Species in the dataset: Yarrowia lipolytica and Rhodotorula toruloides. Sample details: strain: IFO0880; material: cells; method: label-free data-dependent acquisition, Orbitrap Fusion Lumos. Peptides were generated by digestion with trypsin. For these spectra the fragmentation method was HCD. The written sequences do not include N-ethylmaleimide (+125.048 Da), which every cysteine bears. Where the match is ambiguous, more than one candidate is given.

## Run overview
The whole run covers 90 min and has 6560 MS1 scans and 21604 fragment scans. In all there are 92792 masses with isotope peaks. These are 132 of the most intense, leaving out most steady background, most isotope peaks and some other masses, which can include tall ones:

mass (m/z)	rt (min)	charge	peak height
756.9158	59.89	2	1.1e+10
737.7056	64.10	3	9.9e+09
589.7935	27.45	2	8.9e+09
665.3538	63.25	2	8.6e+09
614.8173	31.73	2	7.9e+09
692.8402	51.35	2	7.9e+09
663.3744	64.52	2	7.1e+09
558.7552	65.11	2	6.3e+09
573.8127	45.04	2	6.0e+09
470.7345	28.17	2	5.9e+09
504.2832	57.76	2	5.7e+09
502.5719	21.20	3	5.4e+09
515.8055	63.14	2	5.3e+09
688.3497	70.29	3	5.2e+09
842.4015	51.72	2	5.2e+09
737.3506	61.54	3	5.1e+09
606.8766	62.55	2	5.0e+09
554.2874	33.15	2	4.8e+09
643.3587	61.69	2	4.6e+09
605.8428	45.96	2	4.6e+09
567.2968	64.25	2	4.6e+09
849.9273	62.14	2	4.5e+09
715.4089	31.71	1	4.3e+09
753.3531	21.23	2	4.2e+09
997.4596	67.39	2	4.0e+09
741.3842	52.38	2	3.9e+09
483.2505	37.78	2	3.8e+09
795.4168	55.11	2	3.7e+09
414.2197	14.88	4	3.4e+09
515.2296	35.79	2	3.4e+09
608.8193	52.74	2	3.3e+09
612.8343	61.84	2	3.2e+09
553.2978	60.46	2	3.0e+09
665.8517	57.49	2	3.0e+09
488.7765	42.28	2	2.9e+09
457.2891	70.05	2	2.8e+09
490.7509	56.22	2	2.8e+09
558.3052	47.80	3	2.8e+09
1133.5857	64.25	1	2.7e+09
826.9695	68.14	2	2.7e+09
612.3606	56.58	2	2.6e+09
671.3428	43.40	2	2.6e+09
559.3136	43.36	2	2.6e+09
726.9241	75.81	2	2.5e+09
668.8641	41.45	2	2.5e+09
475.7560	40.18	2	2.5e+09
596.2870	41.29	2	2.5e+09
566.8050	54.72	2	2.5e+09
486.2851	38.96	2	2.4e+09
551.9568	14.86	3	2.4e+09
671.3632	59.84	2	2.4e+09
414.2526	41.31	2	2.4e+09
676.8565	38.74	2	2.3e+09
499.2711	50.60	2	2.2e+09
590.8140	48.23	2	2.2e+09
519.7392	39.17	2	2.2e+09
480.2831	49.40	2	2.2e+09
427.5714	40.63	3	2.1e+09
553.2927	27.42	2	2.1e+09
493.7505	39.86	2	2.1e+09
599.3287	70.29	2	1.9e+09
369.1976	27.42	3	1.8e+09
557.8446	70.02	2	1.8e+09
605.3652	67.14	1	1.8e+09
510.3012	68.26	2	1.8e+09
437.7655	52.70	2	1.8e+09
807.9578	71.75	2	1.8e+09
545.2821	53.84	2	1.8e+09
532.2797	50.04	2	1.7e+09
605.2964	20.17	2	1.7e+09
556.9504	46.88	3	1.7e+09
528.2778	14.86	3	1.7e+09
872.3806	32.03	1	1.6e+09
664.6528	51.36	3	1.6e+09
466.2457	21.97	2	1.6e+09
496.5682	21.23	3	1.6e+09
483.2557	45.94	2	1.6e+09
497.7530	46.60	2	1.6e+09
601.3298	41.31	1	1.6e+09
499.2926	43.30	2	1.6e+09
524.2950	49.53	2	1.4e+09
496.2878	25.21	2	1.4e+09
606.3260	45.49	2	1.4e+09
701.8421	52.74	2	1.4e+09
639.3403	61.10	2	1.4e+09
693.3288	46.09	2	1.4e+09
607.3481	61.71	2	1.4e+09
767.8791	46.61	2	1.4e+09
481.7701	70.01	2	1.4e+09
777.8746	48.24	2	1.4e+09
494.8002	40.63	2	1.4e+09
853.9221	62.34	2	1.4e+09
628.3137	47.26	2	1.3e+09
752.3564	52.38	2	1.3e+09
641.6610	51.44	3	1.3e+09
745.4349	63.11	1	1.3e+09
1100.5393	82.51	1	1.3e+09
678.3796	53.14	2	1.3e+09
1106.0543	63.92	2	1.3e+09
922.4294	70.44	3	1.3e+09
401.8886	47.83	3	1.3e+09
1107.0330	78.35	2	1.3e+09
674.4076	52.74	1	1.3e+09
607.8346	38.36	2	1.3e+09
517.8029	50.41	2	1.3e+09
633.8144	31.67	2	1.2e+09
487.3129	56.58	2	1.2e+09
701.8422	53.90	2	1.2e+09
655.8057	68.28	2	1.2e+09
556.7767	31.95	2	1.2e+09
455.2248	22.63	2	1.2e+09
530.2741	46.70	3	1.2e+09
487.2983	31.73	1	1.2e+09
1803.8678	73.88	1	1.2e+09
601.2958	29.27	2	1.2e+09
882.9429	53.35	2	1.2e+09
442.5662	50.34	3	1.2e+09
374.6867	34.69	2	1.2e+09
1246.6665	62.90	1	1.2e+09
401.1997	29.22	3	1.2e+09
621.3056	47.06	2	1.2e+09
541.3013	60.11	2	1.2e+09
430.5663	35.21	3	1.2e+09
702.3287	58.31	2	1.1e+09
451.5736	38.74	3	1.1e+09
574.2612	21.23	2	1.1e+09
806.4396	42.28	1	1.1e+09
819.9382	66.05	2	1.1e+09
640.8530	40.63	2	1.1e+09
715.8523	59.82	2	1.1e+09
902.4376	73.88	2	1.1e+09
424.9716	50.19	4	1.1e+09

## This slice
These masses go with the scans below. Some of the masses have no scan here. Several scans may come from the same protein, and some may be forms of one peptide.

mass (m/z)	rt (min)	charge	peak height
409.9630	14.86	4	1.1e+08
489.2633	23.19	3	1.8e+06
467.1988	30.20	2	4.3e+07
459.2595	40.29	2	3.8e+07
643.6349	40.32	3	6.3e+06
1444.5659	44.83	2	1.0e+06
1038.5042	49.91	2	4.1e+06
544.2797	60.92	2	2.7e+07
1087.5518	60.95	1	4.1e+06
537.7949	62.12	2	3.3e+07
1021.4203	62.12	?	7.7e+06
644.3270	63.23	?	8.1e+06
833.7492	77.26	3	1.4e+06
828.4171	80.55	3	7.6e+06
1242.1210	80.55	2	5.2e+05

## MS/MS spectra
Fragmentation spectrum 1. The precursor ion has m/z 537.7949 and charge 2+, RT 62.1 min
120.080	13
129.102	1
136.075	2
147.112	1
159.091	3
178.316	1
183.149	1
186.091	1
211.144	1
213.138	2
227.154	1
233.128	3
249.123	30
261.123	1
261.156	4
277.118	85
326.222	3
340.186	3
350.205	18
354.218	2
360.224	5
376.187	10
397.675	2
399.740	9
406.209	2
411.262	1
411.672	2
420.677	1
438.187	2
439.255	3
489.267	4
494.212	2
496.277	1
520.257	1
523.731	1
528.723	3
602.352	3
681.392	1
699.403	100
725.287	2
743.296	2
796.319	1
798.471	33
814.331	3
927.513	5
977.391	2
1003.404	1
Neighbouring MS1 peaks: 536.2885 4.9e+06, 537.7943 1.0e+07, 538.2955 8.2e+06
What it could be:
1) FEVPIEVGGK [99%]
Source protein: Mei4-dependent protein 6 (AAT19DRAFT_12021, A0A2T0AF33)
Ion assignments:
120.08: imm F
129.10: y1-H2O
147.11: y1
183.15: internal PI-CO
211.14: internal PI
249.12: a2
261.16: y3
277.12: b2
340.19: internal PIE
350.21: y7 2+
360.22: y4
376.19: b3
399.74: y8 2+
439.26: internal EVPI
489.27: y5
496.28: internal PIEVG
602.35: y6
681.39: y7-H2O
699.40: y7
798.47: y8
927.51: y9

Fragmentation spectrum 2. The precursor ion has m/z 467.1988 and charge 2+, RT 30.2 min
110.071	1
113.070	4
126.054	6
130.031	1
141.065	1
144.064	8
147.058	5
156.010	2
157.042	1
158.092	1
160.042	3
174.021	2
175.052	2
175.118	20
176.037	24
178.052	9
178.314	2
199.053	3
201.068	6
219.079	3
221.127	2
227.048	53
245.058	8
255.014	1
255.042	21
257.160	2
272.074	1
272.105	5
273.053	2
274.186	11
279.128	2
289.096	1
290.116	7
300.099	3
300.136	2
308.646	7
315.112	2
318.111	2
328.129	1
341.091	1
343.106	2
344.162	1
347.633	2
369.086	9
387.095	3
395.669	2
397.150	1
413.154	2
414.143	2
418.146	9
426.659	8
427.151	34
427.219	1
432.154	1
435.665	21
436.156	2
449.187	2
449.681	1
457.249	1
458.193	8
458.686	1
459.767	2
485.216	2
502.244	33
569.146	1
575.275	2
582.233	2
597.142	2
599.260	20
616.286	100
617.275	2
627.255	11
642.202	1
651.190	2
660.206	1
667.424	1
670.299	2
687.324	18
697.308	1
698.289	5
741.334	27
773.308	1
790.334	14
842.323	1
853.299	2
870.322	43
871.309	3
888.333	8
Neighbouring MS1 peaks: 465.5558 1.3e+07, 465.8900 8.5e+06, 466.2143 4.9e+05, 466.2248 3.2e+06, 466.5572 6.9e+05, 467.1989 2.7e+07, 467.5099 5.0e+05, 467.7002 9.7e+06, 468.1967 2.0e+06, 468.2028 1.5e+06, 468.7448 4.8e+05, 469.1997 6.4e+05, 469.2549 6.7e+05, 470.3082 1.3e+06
What it could be: no confident match

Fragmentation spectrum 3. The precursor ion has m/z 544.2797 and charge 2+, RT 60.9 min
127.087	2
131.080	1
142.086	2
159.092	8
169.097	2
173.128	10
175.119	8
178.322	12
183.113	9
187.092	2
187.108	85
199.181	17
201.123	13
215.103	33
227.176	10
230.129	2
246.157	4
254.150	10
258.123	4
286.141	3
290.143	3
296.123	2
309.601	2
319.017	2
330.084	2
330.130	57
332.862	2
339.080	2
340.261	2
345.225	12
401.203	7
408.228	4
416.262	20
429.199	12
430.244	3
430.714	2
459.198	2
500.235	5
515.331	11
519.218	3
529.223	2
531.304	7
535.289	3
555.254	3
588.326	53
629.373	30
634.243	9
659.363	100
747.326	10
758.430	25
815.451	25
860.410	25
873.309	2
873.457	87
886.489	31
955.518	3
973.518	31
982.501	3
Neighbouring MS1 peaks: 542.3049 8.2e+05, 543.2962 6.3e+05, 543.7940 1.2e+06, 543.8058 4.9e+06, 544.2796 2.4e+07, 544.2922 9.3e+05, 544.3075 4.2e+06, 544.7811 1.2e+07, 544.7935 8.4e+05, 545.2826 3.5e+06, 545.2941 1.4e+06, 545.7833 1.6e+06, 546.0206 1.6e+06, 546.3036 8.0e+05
What it could be:
1) DVDVAGWVAR [99%]
Source protein: mitogen-activated protein kinase kinase (AAT19DRAFT_15073, A0A2T0A9M0)
Ion assignments:
159.09: imm W
175.12: y1
187.11: a2
215.10: b2
246.16: y2
286.14: internal DVA
330.13: b3
345.23: y3
401.20: a4
429.20: b4
500.24: b5
531.30: y4
588.33: y5
659.36: y6
758.43: y7
873.46: y8
Probably mixed in: ISAWNVAGLR, 2+, precursor 543.81. Ions: b2 201.12, y4 416.26, y5 515.33, y6 629.37, y7 815.45, y8 886.49, y9 973.52

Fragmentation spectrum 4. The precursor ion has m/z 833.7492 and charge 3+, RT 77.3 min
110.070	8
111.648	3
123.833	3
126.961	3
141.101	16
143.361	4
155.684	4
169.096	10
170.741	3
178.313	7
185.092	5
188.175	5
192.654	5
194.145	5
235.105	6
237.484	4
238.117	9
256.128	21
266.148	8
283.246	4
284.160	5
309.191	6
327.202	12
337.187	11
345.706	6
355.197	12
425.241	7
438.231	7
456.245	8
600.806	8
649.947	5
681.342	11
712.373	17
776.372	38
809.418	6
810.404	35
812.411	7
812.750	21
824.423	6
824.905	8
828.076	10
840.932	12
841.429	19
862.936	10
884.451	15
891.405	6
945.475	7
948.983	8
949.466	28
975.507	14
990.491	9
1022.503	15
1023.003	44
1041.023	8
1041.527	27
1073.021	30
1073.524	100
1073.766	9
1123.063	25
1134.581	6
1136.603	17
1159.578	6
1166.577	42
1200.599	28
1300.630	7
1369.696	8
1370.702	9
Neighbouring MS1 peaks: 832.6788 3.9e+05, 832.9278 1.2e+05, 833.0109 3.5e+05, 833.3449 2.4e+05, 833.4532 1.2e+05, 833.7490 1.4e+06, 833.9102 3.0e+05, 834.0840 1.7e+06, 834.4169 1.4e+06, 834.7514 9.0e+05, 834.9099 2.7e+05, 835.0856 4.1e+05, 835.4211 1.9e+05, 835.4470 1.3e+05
What it could be:
1) APSVTFESPVFHPLVDPVSGNM(ox)R [90%]
Source protein: Ubiquitin-conjugating enzyme/RWD-like protein (AAT19DRAFT_12547, A0A2T0AGJ0)
Ion assignments:
110.07: imm H
141.10: a2
169.10: b2
238.12: b3-H2O
256.13: b3
266.15: internal PSV-H2O
284.16: internal PSV
327.20: a4
337.19: b4-H2O
355.20: b4
425.24: internal PLVD
438.23: b5-H2O
456.25: b5
600.81: y11 2+
712.37: y7-CH4SO
776.37: y7
828.08: prec-NH3 3+
840.93: y15 2+
841.43: y15 2+ iso1
884.45: y16 2+
891.41: y8
948.98: y17 2+
1022.50: y18 2+
1041.02: y19-CH4SO 2+
1073.02: y19 2+
1136.60: y11-CH4SO
1200.60: y11

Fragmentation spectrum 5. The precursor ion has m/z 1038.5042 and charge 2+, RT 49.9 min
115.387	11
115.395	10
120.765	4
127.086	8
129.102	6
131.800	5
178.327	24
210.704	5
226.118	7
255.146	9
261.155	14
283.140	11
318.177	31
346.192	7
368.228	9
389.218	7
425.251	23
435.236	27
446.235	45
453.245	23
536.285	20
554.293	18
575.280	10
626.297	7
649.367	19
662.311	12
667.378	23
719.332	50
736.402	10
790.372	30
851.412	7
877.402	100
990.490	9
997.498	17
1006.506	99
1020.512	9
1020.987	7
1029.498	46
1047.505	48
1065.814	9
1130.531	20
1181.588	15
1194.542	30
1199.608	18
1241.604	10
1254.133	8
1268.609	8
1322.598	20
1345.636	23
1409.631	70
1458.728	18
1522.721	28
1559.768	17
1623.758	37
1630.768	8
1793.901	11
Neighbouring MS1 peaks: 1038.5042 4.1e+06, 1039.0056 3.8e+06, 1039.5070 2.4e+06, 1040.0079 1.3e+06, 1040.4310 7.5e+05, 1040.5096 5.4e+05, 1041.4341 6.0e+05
What it could be:
1) GPGAGLTLSQM(ox)GISAGSEGAGGGK [99%]
Source protein: mitogen-activated protein kinase kinase (AAT19DRAFT_15073, A0A2T0A9M0)
Ion assignments:
127.09: a2
129.10: y1-H2O
226.12: internal PGA
255.15: a4
261.16: y3
283.14: b4
318.18: y4
389.22: y5
425.25: a6
435.24: b6-H2O
446.24: y6
453.25: b6
536.29: b7-H2O
554.29: b7
575.28: y7
649.37: b8-H2O
662.31: y8
667.38: b8
719.33: y9
736.40: b9-H2O
790.37: y10
877.40: y11
990.49: y12
1006.51: prec-CH4SO 2+
1029.50: b11
1047.51: y13
1181.59: b13-H2O
1194.54: y14
1199.61: b13
1322.60: y15
1345.64: y16-CH4SO
1409.63: y16
1522.72: y17
1559.77: y18-CH4SO
1623.76: y18
1630.77: b18

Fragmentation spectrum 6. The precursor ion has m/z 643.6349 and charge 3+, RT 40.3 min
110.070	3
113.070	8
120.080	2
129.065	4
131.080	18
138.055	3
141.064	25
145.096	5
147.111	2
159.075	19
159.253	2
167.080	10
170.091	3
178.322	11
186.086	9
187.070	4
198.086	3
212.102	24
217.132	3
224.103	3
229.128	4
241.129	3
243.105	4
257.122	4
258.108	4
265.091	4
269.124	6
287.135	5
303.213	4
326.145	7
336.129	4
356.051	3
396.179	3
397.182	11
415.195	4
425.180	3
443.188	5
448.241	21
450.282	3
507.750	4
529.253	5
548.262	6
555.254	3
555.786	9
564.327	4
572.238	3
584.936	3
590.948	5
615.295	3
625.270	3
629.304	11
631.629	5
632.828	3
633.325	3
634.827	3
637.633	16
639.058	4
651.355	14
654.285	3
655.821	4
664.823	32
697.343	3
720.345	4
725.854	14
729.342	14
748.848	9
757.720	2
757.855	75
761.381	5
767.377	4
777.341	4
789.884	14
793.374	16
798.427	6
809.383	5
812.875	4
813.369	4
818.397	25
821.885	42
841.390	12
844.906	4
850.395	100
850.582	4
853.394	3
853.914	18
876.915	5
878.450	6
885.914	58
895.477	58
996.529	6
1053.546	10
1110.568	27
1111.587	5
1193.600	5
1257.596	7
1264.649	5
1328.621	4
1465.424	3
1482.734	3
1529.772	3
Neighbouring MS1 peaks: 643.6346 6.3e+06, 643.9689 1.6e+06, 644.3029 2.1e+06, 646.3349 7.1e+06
What it could be:
1) GTAGGAGEAM(ox)GGTPFSNFRK [99%]
Source protein: mitogen-activated protein kinase kinase (AAT19DRAFT_15073, A0A2T0A9M0)
Ion assignments:
120.08: imm F
129.07: internal AG
131.08: a2
141.06: b2-H2O
147.11: y1
159.08: b2
186.09: internal AGG
187.07: internal GE
212.10: b3-H2O
217.13: y3-NH3 2+
257.12: internal AGGA
258.11: internal AGE
269.12: b4-H2O
287.14: b4
303.21: y2
326.15: b5-H2O
397.18: b6-H2O
415.20: b6
448.24: y7 2+
450.28: y3
555.79: y10 2+
564.33: y4
590.95: y18 3+
629.30: y11 2+
632.83: y12-CH4SO 2+
633.33: y12-CH4SO 2+ iso1
637.63: prec-H2O 3+
651.36: y5
654.29: b9-H2O
655.82: y12-H2O 2+
664.82: y12 2+
697.34: y13-CH4SO 2+
720.35: y13-H2O 2+
725.85: y14-CH4SO 2+
729.34: y13 2+
748.85: y14-H2O 2+
757.86: y14 2+
789.88: y16-CH4SO 2+
793.37: y15 2+
798.43: y6
812.88: y16-H2O 2+
813.37: y16-NH3 2+
818.40: y17-CH4SO 2+
821.89: y16 2+
841.39: y17-H2O 2+
850.40: y17 2+
853.91: y18-CH4SO 2+
876.92: y18-H2O 2+
878.45: y7-NH3
885.91: y18 2+
895.48: y7
996.53: y8
1053.55: y9
1110.57: y10
1193.60: y11-CH4SO
1257.60: y11
1264.65: y12-CH4SO

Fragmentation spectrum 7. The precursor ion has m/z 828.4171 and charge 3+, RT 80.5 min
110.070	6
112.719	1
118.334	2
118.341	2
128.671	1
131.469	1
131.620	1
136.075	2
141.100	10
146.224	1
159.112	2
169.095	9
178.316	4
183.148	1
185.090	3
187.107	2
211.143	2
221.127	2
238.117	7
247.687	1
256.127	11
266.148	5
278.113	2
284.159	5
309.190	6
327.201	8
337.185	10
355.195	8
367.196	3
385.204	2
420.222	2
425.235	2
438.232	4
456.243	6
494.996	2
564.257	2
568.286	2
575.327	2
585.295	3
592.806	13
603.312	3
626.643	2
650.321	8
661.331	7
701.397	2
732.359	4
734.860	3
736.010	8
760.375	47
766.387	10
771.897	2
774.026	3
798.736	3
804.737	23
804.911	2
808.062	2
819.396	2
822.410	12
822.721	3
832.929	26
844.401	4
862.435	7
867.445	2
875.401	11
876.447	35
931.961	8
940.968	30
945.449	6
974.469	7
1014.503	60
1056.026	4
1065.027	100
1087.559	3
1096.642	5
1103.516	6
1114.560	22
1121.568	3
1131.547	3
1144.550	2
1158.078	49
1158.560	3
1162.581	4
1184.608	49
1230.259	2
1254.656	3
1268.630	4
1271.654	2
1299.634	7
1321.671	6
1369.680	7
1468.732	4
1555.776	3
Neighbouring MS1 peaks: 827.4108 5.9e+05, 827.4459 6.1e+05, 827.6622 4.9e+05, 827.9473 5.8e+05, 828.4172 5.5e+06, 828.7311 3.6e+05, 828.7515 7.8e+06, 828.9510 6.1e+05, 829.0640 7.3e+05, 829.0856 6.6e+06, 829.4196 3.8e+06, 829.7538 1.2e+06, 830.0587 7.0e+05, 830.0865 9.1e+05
Against scan 4, the neutral mass is about 16.00 Da lighter. Recurring here: scan 4's b2, b3, b4 and b5. Moved by the same mass, divided by the ion's charge: that scan's y7 to 760.38, y8 to 875.40, y11 to 1184.61, y11 2+ to 592.81, y15 2+ to 832.93.
What it could be:
1) APSVTFESPVFHPLVDPVSGNMR [99%]
Source protein: Ubiquitin-conjugating enzyme/RWD-like protein (AAT19DRAFT_12547, A0A2T0AGJ0)
Ion assignments:
110.07: imm H
141.10: a2
159.11: internal SV-CO
169.10: b2
183.15: internal PL-CO
185.09: internal PS
187.11: internal SV
211.14: internal PL
238.12: b3-H2O
256.13: b3
266.15: internal PSV-H2O
284.16: internal PSV
327.20: a4
337.19: b4-H2O
355.20: b4
385.20: internal PSVT
425.24: internal PLVD
438.23: b5-H2O
456.24: b5
564.26: y5
585.30: b6-H2O
592.81: y11 2+
603.31: b6
650.32: b12 2+
661.33: y12 2+
732.36: b7
760.38: y7
804.74: y22 3+
819.40: b8
822.41: prec-H2O 3+
832.93: y15 2+
862.44: b16 2+
867.45: y16-H2O 2+
875.40: y8
876.45: y16 2+
931.96: y17-H2O 2+
940.97: y17 2+
974.47: y9
1014.50: y18 2+
1056.03: y19-H2O 2+
1065.03: y19 2+
1087.56: y10
1114.56: y20 2+
1158.08: y21 2+
1162.58: b11
1184.61: y11
1299.63: b12
1321.67: y12
1468.73: y13

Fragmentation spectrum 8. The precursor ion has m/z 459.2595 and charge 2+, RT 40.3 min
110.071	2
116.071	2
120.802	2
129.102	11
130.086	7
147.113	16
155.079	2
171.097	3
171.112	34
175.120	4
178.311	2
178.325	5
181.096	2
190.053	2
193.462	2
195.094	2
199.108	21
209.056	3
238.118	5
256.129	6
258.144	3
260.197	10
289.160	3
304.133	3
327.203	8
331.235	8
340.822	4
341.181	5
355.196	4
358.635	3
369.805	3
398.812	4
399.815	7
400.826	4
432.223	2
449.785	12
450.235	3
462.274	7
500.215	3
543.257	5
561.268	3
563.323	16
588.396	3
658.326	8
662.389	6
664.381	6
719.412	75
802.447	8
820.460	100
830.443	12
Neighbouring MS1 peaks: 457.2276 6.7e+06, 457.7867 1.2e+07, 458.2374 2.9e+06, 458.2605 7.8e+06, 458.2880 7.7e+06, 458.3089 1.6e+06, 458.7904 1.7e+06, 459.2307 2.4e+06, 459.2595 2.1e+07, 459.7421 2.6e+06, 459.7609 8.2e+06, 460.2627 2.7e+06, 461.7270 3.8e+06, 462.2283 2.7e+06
What it could be:
1) PTGVTMALK [99%]
Source protein: mitogen-activated protein kinase kinase (AAT19DRAFT_15073, A0A2T0A9M0)
Ion assignments:
129.10: y1-H2O
130.09: y1-NH3
147.11: y1
171.11: a2
181.10: b2-H2O
199.11: b2
238.12: b3-H2O
256.13: b3
258.14: internal TGV
260.20: y2
304.13: internal TMA
327.20: a4
331.24: y3
355.20: b4
462.27: y4
563.32: y5
658.33: b7
662.39: y6
719.41: y7
802.45: y8-H2O
820.46: y8

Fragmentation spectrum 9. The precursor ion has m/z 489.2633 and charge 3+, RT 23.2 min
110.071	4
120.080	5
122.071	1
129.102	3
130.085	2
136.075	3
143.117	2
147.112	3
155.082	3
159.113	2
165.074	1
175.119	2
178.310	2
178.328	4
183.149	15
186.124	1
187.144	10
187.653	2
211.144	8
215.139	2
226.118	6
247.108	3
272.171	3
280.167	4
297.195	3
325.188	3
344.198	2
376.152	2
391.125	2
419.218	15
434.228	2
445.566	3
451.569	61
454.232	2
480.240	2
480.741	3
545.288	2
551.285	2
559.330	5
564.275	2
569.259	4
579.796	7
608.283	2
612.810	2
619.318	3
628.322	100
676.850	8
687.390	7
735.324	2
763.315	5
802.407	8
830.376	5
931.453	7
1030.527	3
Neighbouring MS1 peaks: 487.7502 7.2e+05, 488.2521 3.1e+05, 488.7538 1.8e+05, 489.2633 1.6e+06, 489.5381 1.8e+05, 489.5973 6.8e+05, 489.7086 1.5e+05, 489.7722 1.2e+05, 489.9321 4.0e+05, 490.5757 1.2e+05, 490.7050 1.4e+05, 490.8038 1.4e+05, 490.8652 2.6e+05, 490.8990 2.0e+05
What it could be:
1) LPPGAVEDGAAGQRK [99%]
Source protein: mitogen-activated protein kinase kinase (AAT19DRAFT_15073, A0A2T0A9M0)
Ion assignments:
129.10: y1-H2O
130.09: y1-NH3
147.11: y1
155.08: internal PG
183.15: a2
211.14: b2
226.12: internal PGA
280.17: y5 2+
325.19: internal PGAV
344.20: y7 2+
419.22: y13 3+
451.57: y14 3+
454.23: internal PGAVE
551.29: y11 2+
559.33: y5
569.26: internal PGAVED
579.80: y12 2+
619.32: y13-H2O 2+
628.32: y13 2+
676.85: y14 2+
687.39: y7
931.45: y9
1030.53: y10

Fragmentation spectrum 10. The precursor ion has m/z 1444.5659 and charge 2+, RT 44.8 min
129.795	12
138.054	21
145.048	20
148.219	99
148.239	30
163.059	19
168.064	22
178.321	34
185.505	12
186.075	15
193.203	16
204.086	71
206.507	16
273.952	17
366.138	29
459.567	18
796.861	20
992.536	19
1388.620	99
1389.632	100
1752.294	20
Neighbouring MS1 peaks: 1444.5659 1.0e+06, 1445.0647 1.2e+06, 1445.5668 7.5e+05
What it could be: no peptide assigned

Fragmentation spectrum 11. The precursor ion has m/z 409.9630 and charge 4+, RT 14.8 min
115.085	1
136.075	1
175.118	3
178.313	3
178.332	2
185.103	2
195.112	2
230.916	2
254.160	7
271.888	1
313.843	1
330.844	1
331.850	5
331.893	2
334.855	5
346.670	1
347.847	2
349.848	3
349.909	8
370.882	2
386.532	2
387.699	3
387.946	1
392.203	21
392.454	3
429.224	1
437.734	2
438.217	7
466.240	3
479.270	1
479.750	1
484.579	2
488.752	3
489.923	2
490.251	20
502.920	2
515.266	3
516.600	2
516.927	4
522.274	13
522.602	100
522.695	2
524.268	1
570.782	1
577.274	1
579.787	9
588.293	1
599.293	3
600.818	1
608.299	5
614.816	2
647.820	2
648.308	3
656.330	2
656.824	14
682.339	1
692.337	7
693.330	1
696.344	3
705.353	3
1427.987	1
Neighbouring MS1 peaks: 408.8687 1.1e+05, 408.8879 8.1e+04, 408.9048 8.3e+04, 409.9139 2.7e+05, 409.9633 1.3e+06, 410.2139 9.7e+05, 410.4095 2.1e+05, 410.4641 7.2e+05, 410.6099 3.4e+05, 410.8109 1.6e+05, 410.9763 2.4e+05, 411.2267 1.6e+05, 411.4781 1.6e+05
What it could be: unknown

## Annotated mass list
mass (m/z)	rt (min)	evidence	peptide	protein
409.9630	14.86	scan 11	no label	-
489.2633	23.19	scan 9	LPPGAVEDGAAGQRK	mitogen-activated protein kinase kinase (A0A2T0A9M0)
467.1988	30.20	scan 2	no label	-
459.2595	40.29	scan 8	PTGVTMALK	mitogen-activated protein kinase kinase (A0A2T0A9M0)
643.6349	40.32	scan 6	GTAGGAGEAM(ox)GGTPFSNFRK	mitogen-activated protein kinase kinase (A0A2T0A9M0)
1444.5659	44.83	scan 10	no label	-
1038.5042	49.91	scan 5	GPGAGLTLSQM(ox)GISAGSEGAGGGK	mitogen-activated protein kinase kinase (A0A2T0A9M0)
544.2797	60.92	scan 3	DVDVAGWVAR	mitogen-activated protein kinase kinase (A0A2T0A9M0)
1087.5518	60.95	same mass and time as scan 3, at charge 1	DVDVAGWVAR	mitogen-activated protein kinase kinase (A0A2T0A9M0)
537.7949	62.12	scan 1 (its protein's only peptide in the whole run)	FEVPIEVGGK	Mei4-dependent protein 6 (A0A2T0AF33) (rests on one peptide)
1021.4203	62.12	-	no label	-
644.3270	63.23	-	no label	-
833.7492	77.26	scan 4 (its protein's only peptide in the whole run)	APSVTFESPVFHPLVDPVSGNM(ox)R	Ubiquitin-conjugating enzyme/RWD-like protein (A0A2T0AGJ0) (rests on one peptide)
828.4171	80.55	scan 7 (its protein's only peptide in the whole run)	APSVTFESPVFHPLVDPVSGNMR	Ubiquitin-conjugating enzyme/RWD-like protein (A0A2T0AGJ0) (rests on one peptide)
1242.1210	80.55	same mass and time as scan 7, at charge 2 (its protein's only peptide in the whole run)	APSVTFESPVFHPLVDPVSGNMR	Ubiquitin-conjugating enzyme/RWD-like protein (A0A2T0AGJ0) (rests on one peptide)

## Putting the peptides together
- Scans 3, 5, 6, 8 and 9: 5 peptides of mitogen-activated protein kinase kinase (AAT19DRAFT_15073, A0A2T0A9M0). These scans cover residues 281-304, 311-325, 334-353, 410-418 and 653-662 of its 679 residues.